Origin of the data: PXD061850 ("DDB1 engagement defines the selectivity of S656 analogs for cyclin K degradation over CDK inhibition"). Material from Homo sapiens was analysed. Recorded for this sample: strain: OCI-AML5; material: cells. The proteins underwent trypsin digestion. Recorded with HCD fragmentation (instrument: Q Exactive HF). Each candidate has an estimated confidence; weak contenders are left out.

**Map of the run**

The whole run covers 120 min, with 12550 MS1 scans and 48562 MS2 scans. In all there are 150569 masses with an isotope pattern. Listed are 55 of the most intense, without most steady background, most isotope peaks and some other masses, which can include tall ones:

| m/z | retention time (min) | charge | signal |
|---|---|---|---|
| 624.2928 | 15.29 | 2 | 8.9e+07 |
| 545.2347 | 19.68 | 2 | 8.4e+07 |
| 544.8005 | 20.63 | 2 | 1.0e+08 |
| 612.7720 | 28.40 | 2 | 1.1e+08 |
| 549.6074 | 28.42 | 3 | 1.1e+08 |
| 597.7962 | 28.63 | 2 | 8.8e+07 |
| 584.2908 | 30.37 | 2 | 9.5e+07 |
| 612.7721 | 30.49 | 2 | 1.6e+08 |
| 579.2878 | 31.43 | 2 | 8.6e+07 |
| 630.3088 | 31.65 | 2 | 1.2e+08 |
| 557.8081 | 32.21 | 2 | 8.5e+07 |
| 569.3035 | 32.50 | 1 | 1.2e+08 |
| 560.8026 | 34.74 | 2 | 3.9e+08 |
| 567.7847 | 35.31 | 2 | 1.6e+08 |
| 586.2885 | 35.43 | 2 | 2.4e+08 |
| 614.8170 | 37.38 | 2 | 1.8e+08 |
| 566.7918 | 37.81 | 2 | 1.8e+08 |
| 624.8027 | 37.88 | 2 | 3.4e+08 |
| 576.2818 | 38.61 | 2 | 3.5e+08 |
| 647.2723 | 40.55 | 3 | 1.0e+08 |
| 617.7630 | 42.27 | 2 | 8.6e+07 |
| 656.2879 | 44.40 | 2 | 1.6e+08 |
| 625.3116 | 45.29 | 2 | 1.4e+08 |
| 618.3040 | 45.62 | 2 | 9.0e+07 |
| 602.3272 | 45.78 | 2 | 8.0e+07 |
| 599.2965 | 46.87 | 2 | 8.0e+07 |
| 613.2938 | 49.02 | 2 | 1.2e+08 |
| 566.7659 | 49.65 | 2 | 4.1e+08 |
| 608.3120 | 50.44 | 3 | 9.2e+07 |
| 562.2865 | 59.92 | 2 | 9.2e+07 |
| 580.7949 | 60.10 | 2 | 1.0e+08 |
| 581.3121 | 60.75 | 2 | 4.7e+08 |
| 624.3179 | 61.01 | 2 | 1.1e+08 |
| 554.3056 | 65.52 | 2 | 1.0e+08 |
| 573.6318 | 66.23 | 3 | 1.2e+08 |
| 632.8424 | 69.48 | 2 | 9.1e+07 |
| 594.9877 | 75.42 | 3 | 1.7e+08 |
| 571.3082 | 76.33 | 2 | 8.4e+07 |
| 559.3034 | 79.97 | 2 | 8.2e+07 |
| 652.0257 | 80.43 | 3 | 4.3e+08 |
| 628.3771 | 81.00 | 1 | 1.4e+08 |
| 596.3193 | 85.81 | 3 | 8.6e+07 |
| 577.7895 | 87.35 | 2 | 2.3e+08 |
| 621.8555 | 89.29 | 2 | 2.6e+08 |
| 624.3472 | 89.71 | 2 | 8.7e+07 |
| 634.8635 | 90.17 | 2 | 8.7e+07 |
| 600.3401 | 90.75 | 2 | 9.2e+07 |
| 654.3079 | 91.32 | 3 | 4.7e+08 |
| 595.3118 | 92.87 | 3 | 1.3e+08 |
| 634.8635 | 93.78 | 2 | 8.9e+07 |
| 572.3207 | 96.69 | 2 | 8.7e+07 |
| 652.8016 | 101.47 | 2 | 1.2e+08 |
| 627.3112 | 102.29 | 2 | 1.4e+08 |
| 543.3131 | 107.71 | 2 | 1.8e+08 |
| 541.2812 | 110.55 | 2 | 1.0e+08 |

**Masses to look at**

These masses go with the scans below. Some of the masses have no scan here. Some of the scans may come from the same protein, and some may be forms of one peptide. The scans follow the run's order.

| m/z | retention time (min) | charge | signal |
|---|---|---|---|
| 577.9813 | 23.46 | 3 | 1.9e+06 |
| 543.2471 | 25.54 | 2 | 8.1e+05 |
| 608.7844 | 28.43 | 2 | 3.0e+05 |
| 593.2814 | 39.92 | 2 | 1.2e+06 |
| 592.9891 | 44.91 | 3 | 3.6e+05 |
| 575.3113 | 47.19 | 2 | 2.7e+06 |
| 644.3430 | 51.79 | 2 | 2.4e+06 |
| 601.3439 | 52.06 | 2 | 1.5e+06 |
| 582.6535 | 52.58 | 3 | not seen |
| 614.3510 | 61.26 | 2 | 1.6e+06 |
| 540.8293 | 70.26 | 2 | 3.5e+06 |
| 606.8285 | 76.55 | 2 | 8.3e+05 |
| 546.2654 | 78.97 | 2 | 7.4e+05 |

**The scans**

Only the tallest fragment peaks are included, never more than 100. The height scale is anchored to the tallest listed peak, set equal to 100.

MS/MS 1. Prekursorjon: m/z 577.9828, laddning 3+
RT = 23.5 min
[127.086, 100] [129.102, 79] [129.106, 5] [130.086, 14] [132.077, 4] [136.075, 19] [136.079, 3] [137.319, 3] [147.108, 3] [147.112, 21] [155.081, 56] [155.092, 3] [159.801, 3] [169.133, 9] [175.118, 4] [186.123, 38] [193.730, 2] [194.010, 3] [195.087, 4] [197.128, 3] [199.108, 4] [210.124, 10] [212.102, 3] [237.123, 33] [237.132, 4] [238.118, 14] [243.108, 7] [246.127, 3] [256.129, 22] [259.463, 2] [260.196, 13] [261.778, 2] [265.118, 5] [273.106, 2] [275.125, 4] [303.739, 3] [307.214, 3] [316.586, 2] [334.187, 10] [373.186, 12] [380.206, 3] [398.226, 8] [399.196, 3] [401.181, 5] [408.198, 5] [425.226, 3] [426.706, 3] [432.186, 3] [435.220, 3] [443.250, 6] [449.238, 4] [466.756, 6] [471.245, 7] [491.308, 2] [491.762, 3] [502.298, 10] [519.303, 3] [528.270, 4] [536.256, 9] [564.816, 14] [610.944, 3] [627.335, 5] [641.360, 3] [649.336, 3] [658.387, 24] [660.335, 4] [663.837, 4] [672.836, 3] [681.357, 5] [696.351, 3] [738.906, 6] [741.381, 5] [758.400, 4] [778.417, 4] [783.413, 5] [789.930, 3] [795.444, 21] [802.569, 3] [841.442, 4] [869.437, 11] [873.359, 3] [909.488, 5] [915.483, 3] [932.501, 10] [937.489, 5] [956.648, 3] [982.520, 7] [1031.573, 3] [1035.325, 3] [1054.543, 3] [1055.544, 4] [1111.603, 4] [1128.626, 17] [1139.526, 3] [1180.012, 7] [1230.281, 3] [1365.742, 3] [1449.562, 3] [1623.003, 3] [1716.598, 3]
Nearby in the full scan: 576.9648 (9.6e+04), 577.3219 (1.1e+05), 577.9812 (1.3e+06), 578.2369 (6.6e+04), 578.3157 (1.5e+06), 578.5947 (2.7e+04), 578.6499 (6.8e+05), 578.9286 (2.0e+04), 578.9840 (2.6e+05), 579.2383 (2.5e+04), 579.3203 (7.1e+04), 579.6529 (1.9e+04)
Matched peaks: y1 = 147.112, y2 = 260.196, y4 = 502.298, y6 = 658.387, y7 = 795.444, y7++ = 398.226, y8 = 932.501, y8++ = 466.756, y9 = 1031.573, y10 = 1128.626, y10++ = 564.816, y13++ = 738.906, b2 = 155.081, b3 = 256.129, b9 = 937.489, b13++ = 672.836, y1-H2O = 129.102, y1-NH3 = 130.086, y6-NH3 = 641.360, y7-NH3 = 778.417, y8-NH3 = 915.483, y10-NH3 = 1111.603, b3-H2O = 238.118, b4-H2O = 401.181, b13-H2O++ = 663.837, a2 = 127.086, a9 = 909.488, int PV-CO = 169.133, int GK = 186.123, int HG = 195.087, int PV = 197.128, int TY-CO = 237.123, int VH = 237.132, int NQ = 243.108, int TY = 265.118, int HH = 275.125, int PVH = 334.187, int GVNQ = 399.196, int HGVN = 408.198, int PVHH = 471.245, int PVHHG = 528.270, int PVHHGV = 627.335, Imm-Y = 136.075
Putative peptide: [+26.0157]-GATYGKPVHHGVNQLK
P(correct): 90%
Close rivals: none

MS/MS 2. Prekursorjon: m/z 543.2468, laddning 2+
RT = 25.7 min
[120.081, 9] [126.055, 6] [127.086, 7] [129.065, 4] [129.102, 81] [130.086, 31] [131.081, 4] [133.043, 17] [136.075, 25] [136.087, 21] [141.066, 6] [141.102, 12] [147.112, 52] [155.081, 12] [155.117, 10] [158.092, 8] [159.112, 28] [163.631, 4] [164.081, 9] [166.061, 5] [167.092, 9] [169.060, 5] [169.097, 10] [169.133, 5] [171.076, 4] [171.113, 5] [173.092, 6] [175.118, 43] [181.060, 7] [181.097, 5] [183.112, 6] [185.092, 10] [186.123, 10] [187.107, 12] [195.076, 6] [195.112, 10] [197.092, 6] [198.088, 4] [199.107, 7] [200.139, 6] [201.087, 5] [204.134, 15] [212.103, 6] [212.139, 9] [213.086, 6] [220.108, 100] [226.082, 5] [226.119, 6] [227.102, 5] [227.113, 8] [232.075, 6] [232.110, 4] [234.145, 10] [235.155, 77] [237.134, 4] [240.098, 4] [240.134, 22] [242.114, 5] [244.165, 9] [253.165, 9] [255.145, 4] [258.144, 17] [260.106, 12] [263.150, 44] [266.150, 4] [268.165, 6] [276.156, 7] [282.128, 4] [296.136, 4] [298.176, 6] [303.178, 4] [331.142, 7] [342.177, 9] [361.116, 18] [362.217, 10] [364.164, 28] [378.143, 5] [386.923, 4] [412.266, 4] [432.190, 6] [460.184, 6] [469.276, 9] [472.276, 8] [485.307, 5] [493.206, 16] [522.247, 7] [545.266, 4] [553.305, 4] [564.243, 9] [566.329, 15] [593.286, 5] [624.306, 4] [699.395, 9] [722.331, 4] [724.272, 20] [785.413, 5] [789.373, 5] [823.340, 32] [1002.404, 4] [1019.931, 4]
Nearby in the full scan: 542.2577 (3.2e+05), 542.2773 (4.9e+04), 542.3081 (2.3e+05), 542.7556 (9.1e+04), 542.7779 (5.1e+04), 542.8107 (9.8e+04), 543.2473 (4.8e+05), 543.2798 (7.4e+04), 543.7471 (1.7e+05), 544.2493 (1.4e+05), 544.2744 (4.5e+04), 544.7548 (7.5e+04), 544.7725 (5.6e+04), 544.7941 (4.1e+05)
Matched peaks: y1 = 147.112, y2 = 204.134, y3 = 364.164, y4 = 493.206, y5 = 564.243, y6 = 724.272, y7 = 823.340, b2 = 263.150, b3 = 362.217, b4 = 522.247, b5 = 593.286, b6 = 722.331, y1-H2O = 129.102, y1-NH3 = 130.086, y2-H2O = 186.123, y2-NH3 = 187.107, a2 = 235.155, int VC[+57.0215]A = 331.142, int C[+57.0215]AE = 361.116, int VC[+57.0215]AE = 460.184, Imm-C(cam) = 133.043
Putative peptide: [+26.0157]-VHVC[+57.0215]AEC[+57.0215]GK
P(correct): 90%
Close rivals: none

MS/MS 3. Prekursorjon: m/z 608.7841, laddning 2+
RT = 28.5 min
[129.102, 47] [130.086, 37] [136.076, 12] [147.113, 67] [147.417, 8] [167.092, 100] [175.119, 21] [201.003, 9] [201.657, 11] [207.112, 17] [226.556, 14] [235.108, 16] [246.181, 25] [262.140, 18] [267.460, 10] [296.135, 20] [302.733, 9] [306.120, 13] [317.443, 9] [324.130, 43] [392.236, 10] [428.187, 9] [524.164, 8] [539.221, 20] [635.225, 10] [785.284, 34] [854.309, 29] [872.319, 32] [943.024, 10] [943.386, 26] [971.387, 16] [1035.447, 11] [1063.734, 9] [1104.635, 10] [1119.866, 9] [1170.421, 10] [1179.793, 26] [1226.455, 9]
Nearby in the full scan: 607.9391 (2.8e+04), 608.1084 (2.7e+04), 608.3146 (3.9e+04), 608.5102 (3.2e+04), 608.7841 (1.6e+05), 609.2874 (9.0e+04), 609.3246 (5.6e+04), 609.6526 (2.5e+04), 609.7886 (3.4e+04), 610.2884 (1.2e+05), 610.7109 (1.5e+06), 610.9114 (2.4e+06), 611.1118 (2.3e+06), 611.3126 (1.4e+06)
Matched peaks: y1 = 147.113, y2 = 246.181, b2 = 324.130, b4 = 539.221, b6 = 785.284, b7 = 872.319, b8 = 971.387, y1-H2O = 129.102, y1-NH3 = 130.086, b2-H2O = 306.120, b7-H2O = 854.309, a1 = 167.092, a2 = 296.135, a8 = 943.386
Putative peptide: [+57.0215]-HESQMDSVVK
P(correct): 50%
Close rivals: H[+57.0215]ESQMDSVVK (20%); something else (30%)
The doubt is over which residue is modified.

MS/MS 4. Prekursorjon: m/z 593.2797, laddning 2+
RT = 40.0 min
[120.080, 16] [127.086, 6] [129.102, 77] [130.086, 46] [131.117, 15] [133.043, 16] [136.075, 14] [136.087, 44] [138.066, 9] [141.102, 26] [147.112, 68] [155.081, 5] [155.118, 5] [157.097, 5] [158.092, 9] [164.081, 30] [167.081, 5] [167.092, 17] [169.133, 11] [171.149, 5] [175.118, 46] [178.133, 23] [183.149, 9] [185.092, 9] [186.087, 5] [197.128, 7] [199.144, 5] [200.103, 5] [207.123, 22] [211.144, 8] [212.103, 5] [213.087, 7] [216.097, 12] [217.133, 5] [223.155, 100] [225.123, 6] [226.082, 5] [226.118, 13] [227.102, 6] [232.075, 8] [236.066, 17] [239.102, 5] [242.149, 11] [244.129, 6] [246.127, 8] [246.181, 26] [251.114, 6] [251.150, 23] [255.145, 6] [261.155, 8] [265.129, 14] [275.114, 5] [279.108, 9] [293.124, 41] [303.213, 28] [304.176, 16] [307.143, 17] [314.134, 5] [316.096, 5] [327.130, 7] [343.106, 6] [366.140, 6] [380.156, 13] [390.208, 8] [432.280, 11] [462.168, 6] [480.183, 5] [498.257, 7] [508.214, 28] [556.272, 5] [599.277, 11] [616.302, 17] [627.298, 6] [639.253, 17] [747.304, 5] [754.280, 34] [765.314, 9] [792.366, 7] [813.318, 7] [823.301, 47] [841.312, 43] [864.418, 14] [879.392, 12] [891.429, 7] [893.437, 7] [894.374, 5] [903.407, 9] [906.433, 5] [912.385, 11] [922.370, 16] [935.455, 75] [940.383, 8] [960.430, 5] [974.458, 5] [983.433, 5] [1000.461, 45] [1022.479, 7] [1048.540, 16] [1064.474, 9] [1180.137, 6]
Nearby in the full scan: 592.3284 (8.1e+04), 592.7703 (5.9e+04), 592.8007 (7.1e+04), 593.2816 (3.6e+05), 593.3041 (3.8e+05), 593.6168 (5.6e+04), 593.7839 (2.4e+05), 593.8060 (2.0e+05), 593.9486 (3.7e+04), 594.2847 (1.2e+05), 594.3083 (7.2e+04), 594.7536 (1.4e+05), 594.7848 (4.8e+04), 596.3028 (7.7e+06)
Matched peaks: y1 = 147.112, y2 = 246.181, y4 = 432.280, y8 = 893.437, y9 = 1022.479, b1 = 164.081, b2 = 293.124, b3 = 380.156, b4 = 508.214, b5 = 639.253, b6 = 754.280, b7 = 841.312, b8 = 940.383, y1-H2O = 129.102, y1-NH3 = 130.086, b2-H2O = 275.114, b7-H2O = 823.301, b8-H2O = 922.370, a1 = 136.087, a2 = 265.129, a7 = 813.318, a8 = 912.385
Putative peptide: [+26.0157]-HESQMDSVVK
P(correct): 85%
Close rivals: something else (15%)

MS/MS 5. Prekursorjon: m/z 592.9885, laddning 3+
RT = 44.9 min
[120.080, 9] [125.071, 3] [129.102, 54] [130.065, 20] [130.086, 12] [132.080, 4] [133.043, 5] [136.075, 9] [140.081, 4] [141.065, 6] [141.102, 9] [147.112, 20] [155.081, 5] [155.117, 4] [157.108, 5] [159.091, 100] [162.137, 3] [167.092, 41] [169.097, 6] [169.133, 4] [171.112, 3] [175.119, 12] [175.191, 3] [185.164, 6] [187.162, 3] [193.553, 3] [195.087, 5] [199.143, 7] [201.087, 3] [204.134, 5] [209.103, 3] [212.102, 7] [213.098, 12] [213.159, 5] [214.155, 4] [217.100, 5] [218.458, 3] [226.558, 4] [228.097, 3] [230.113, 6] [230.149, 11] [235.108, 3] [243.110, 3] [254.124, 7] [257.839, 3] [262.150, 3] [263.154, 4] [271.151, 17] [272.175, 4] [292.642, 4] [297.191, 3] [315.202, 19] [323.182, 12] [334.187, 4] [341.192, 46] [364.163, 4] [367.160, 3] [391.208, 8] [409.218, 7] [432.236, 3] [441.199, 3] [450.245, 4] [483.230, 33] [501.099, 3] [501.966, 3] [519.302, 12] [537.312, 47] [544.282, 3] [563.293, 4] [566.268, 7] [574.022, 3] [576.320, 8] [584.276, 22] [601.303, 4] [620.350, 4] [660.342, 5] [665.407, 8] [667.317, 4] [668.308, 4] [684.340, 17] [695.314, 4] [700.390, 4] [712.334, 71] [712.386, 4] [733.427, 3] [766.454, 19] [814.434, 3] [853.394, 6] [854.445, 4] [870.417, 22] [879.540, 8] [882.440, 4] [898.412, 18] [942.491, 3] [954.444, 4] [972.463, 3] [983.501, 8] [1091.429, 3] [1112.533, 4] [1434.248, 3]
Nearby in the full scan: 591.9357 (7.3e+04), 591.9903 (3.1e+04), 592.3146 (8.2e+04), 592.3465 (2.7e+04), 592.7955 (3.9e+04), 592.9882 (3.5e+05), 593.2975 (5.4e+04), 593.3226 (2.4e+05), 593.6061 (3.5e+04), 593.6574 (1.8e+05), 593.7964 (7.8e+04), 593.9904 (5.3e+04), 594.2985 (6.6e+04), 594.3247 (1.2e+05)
Matched peaks: y1 = 147.112, y2 = 341.192, y4 = 537.312, y5 = 665.407, y6 = 766.454, y7 = 879.540, b2 = 271.151, b4 = 483.230, b5 = 584.276, b5++ = 292.642, b6 = 712.334, b7 = 898.412, y1-H2O = 129.102, y1-NH3 = 130.086, y2-H2O = 323.182, y4-H2O = 519.302, b2-NH3 = 254.124, b5-H2O = 566.268, b6-NH3 = 695.314, b7-NH3++ = 441.199, b11-H2O++ = 660.342, a6 = 684.340, a7 = 870.417, int NP = 212.102, int TQ = 230.113, int TK = 230.149, int PVH[+57.0215] = 391.208, Imm-W = 159.091
Putative peptide: RNPDTQWITKPVH[+57.0215]K
P(correct): 75%
Close rivals: something else (25%)

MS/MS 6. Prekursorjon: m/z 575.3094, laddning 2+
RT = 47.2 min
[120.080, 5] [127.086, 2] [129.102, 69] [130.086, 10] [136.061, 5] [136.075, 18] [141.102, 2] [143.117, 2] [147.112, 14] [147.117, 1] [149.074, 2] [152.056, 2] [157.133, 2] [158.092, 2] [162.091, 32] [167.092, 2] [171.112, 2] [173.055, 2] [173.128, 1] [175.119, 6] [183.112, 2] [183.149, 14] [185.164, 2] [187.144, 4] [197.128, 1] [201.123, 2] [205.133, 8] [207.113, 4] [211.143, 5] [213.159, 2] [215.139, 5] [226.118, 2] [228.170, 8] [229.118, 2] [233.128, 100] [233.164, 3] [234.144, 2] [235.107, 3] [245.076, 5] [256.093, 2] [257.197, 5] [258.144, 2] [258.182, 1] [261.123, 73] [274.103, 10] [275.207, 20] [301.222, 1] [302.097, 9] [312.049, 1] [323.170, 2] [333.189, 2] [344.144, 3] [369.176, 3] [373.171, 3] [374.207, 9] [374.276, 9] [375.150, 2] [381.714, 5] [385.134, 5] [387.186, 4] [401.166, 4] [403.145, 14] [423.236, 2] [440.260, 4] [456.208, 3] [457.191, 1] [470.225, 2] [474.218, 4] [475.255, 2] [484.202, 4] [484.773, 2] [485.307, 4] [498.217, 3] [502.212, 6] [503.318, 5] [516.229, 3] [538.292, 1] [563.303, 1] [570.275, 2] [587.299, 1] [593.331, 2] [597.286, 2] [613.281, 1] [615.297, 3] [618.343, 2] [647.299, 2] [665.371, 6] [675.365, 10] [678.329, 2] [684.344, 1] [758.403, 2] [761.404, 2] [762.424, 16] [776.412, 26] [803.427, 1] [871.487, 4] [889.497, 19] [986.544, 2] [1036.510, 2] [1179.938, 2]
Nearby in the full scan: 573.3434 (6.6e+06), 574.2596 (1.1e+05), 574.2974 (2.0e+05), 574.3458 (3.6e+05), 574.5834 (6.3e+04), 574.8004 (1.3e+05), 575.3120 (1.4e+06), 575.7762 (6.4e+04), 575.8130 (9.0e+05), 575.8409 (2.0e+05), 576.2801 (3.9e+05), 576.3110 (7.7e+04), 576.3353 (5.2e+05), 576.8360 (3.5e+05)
Matched peaks: y1 = 147.112, y2 = 275.207, y3 = 374.276, y4 = 503.318, y5 = 618.343, y6 = 675.365, y7 = 776.412, y8 = 889.497, b2 = 261.123, b3 = 374.207, b4 = 475.255, b6 = 647.299, y1-H2O = 129.102, y1-NH3 = 130.086, y2-H2O = 257.197, y2-NH3 = 258.182, y4-H2O = 485.307, y7-H2O = 758.403, y8-H2O = 871.487, a1 = 162.091, a2 = 233.128, int GD = 173.055, int LT-CO = 187.144, int LT-H2O = 197.128, int EV-CO = 201.123, int LT = 215.139, int VK = 228.170, int EV = 229.118, int DE = 245.076, int TGD-H2O = 256.093, int TGD = 274.103, int GDE = 302.097, int DEV = 344.144, int LTGD = 387.186, int GDEV = 401.166, int TGDE = 403.145, Imm-Y = 136.075
Putative peptide: [+26.0157]-YALTGDEVKK
P(correct): 75%
Close rivals: something else (25%)

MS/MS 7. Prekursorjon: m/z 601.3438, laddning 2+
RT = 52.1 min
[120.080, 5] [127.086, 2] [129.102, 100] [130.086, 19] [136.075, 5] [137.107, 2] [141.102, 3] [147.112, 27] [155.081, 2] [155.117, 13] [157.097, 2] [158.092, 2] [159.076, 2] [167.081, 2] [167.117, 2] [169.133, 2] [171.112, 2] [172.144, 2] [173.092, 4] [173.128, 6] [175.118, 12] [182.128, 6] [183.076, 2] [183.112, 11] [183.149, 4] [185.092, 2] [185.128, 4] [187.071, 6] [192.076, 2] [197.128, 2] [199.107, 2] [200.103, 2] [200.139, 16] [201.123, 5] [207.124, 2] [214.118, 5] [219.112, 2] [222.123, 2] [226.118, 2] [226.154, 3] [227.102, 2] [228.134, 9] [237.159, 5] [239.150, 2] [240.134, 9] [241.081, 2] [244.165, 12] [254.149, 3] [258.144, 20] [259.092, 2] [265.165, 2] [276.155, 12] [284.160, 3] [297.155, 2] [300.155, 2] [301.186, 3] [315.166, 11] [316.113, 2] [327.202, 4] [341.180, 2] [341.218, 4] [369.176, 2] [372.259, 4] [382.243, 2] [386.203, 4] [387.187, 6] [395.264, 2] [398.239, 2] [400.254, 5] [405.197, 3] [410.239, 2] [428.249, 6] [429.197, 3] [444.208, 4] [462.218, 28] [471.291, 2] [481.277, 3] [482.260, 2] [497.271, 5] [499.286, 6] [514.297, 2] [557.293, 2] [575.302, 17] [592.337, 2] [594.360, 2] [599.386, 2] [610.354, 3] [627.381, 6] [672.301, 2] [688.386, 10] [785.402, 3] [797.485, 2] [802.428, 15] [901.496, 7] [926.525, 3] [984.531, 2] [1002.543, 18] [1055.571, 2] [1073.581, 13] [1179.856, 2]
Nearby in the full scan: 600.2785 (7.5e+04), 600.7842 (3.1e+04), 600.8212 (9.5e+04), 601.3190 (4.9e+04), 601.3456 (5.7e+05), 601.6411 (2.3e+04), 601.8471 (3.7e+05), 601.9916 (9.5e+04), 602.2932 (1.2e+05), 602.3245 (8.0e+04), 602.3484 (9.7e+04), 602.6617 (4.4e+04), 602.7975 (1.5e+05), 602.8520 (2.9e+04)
Matched peaks: y1 = 147.112, y2 = 276.155, y3 = 405.197, y4 = 462.218, y5 = 575.302, y6 = 688.386, y7 = 802.428, y8 = 901.496, y9 = 1002.543, y10 = 1073.581, b2 = 200.139, b3 = 301.186, b4 = 400.254, b5 = 514.297, b6 = 627.381, b8 = 797.485, b9 = 926.525, b10 = 1055.571, y1-H2O = 129.102, y1-NH3 = 130.086, y2-H2O = 258.144, y3-H2O = 387.187, y4-H2O = 444.208, y5-H2O = 557.293, y7-NH3 = 785.402, y9-H2O = 984.531, b2-H2O = 182.128, b2-NH3 = 183.112, b3-NH3 = 284.160, b4-H2O = 382.243, b5-NH3 = 497.271, b6-NH3 = 610.354, a2 = 172.144, a4 = 372.259, a6 = 599.386, precursor-H2O++ = 592.337, int AT-H2O = 155.081, int GE-CO = 159.076, int LG = 171.112, int AT = 173.092, int TV-CO = 173.128, int GE = 187.071, int TV = 201.123, int VN = 214.118, int NL = 228.134, int EE-H2O = 241.081, int EE = 259.092, int TVN-H2O = 297.155, int LGE = 300.155, int TVN = 315.166, int GEE = 316.113, int VNL = 327.202, int NLL = 341.218, int ATVN = 386.203, int NLLG = 398.239, int TVNL = 428.249, int LGEE = 429.197
Putative peptide: KATVNLLGEEK
P(correct): 99%
Close rivals: none

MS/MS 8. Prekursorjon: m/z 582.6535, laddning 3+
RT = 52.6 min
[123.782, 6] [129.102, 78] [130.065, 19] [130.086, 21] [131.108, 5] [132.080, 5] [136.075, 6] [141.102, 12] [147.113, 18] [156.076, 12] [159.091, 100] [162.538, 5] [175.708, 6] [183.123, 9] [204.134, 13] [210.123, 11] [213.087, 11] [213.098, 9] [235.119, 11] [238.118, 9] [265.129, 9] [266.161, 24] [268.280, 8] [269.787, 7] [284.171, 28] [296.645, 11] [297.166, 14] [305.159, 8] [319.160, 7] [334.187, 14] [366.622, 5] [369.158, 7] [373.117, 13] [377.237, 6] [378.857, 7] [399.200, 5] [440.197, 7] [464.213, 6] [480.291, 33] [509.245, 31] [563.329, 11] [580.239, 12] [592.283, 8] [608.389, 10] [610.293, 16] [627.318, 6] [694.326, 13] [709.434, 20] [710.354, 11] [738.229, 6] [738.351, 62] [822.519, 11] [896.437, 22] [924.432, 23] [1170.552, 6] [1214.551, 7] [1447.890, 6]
Matched peaks: y1 = 147.113, y2 = 284.171, y4 = 480.291, y5 = 608.389, y6 = 709.434, y7 = 822.519, b1 = 183.123, b2 = 297.166, b4 = 509.245, b5 = 610.293, b6 = 738.351, b7 = 924.432, y1-H2O = 129.102, y1-NH3 = 130.086, y2-H2O = 266.161, b5-H2O = 592.283, b5-H2O++ = 296.645, a6 = 710.354, a7 = 896.437, int PD = 213.087, int PVH = 334.187, Imm-W = 159.091
Putative peptide: [+26.0157]-RNPDTQWITKPVHK
P(correct): 90%
Close rivals: none

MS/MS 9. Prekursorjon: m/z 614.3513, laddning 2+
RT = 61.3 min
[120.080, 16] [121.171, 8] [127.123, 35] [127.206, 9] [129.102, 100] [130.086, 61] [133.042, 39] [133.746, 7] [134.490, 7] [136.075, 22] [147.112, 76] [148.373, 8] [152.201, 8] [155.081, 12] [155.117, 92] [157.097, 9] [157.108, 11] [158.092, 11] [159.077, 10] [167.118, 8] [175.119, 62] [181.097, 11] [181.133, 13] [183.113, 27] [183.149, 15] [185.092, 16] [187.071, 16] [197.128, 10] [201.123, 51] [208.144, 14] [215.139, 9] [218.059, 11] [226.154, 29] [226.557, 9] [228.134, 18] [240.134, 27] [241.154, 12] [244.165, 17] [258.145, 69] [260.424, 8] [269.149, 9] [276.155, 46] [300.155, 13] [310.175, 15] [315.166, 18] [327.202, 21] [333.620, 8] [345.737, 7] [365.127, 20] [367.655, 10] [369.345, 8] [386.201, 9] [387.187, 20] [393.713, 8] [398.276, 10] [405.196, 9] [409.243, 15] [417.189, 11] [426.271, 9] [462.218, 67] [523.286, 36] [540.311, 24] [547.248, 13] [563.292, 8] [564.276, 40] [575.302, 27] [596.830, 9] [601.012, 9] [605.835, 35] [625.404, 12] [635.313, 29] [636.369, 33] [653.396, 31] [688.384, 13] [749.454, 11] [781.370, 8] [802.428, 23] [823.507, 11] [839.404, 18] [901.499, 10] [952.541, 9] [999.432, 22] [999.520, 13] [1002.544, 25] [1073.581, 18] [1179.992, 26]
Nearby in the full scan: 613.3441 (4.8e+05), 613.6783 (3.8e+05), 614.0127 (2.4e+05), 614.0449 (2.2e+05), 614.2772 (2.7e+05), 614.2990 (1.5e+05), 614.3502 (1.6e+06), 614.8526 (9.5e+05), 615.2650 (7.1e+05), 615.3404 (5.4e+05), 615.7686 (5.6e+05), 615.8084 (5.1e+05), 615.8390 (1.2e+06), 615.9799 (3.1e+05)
Compared with scan 7, the neutral mass is about 26.02 Da heavier. Shared peaks include scan 7's y3, y4, y5, y6, y7, y8, y9 and y10. Shifted by that mass: that scan's b2 to 226.154, b3 to 327.202, b4 to 426.271, b5 to 540.311, b6 to 653.396.
Matched peaks: y1 = 147.112, y2 = 276.155, y3 = 405.196, y4 = 462.218, y5 = 575.302, y6 = 688.384, y7 = 802.428, y8 = 901.499, y9 = 1002.544, y10 = 1073.581, b1 = 155.117, b2 = 226.154, b3 = 327.202, b4 = 426.271, b5 = 540.311, b6 = 653.396, b8 = 823.507, b9 = 952.541, y1-H2O = 129.102, y1-NH3 = 130.086, y2-H2O = 258.145, y3-H2O = 387.187, b2-H2O = 208.144, b3-NH3 = 310.175, b4-NH3 = 409.243, b5-NH3 = 523.286, b6-NH3 = 636.369, b7-NH3 = 749.454, a1 = 127.123, a4 = 398.276, a6 = 625.404, precursor-NH3++ = 605.835, int GE-CO = 159.077, int TV-H2O = 183.113, int GE = 187.071, int TV = 201.123, int NL = 228.134, int LGE = 300.155, int TVN = 315.166, int ATVN = 386.201
Putative peptide: [+26.0157]-KATVNLLGEEK
P(correct): 90%
Close rivals: none

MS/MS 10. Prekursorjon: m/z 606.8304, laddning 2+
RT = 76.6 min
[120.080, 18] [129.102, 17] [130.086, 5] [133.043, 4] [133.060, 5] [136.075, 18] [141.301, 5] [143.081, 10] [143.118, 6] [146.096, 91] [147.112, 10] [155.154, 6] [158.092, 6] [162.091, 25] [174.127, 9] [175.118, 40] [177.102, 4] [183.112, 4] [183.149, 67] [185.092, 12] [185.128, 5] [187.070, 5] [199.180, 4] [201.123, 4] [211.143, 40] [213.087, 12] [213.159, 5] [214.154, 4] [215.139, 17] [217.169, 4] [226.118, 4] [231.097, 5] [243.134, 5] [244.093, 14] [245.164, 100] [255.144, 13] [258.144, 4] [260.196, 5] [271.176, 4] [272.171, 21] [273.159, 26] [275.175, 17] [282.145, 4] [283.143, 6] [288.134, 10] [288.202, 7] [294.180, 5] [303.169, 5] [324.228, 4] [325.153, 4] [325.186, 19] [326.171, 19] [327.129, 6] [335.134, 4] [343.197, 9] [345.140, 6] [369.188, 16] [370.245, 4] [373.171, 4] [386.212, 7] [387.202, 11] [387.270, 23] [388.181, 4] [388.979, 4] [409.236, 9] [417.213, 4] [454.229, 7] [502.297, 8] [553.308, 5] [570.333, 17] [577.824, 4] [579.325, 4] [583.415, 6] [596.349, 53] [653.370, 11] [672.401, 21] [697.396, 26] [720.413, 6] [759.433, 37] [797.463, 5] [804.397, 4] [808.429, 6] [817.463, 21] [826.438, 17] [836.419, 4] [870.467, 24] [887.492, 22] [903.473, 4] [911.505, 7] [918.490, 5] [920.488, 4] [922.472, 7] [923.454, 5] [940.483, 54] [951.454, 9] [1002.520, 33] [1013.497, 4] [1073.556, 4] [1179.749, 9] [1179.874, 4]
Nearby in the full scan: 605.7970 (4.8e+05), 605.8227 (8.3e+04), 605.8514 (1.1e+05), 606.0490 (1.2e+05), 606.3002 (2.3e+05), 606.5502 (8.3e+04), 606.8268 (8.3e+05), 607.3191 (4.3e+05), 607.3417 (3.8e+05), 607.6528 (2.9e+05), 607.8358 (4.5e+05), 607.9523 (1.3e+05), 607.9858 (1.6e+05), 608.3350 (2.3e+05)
Matched peaks: y1 = 175.118, y2 = 288.202, y3 = 387.270, y4 = 502.297, y6 = 672.401, y7 = 759.433, y8 = 887.492, y9 = 1002.520, y10 = 1073.556, b2 = 211.143, b3 = 326.171, b4 = 454.229, y1-NH3 = 158.092, y2-NH3 = 271.176, y3-NH3 = 370.245, y8-NH3 = 870.467, a2 = 183.149, int SGL = 258.144, int SGLD = 373.171
Putative peptide: [+26.0157]-LADQSGLDVIR
P(correct): 90%
Close rivals: none

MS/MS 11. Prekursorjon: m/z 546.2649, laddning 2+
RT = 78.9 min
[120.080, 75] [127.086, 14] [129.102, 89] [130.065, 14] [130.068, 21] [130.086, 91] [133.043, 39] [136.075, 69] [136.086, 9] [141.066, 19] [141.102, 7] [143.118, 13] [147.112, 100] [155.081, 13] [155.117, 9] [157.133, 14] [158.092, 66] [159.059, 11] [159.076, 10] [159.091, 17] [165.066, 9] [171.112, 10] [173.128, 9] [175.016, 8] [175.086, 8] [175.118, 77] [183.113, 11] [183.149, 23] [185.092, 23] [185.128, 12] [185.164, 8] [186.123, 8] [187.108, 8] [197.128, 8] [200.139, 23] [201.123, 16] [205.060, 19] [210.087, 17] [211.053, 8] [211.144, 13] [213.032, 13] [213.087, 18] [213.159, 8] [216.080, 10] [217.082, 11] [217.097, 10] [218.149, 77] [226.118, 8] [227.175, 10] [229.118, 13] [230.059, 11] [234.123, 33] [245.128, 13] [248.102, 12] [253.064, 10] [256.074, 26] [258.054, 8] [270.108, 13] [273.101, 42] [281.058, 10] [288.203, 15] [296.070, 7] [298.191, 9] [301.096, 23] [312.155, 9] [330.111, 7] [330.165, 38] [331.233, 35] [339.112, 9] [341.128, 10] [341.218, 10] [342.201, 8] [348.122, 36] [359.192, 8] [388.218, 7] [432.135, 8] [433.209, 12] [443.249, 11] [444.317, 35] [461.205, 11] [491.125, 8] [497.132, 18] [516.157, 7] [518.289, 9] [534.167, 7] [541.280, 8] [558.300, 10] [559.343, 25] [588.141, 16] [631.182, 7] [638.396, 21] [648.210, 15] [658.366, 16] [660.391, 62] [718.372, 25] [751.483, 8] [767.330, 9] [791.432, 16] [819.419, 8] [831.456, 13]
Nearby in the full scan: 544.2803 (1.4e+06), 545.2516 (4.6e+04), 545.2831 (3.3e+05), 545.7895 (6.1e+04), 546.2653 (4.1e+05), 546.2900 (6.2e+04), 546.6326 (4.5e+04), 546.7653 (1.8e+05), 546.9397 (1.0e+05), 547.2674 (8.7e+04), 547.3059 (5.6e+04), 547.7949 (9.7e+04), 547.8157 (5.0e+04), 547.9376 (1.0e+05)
Matched peaks: y1 = 147.112, y2 = 218.149, y3 = 331.233, y4 = 444.317, y5 = 559.343, y6 = 660.391, y7 = 791.432, b1 = 141.066, b2 = 301.096, b3 = 432.135, b5 = 648.210, y1-H2O = 129.102, y1-NH3 = 130.086, y2-H2O = 200.139, y2-NH3 = 201.123, b4-NH3 = 516.157, b5-NH3 = 631.182, a2 = 273.101, int TDL-H2O = 312.155, int MTD-H2O = 330.111, int TDL = 330.165, int DLL = 342.201, int MTD = 348.122, int TDLL = 443.249, int MTDL = 461.205, Imm-C(cam) = 133.043
Putative peptide: [+26.0157]-NC[+57.0215]MTDLLAK
P(correct): 90%
Close rivals: none

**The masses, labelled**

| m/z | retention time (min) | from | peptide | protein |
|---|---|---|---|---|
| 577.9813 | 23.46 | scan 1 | [+26.0157]-GATYGKPVHHGVNQLK | RPL15 |
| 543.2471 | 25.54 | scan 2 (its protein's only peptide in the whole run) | [+26.0157]-VHVC[+57.0215]AEC[+57.0215]GK | YY1 (or a close relative) (rests on one peptide) |
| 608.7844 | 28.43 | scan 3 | [+57.0215]-HESQMDSVVK (uncertain) | REEP5, if the peptide is right |
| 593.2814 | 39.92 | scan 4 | [+26.0157]-HESQMDSVVK | REEP5 |
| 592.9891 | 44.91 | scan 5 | RNPDTQWITKPVH[+57.0215]K (uncertain) | RPL15, if the peptide is right |
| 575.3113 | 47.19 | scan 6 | [+26.0157]-YALTGDEVKK (uncertain) | RPS4X (or a close relative), if the peptide is right |
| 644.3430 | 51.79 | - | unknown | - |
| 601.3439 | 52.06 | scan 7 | KATVNLLGEEK | REEP5 |
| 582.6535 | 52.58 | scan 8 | [+26.0157]-RNPDTQWITKPVHK | RPL15 |
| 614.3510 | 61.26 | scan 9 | [+26.0157]-KATVNLLGEEK | REEP5 |
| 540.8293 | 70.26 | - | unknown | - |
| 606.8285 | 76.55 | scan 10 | [+26.0157]-LADQSGLDVIR | MRPL43 |
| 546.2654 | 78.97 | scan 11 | [+26.0157]-NC[+57.0215]MTDLLAK | REEP5 |

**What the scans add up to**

- Scans 1 and 8: 2 peptides of Large ribosomal subunit protein eL15 (RPL15, P61313). These scans cover residues 78-93 and 144-157 of its 204 residues. Scan 5 may belong here too.
- Scans 4, 7, 9 and 11: 3 peptides of Receptor expression-enhancing protein 5 (REEP5, Q00765). These scans cover residues 17-25, 148-157 and 176-186 of its 189 residues. Scan 3 may belong here too.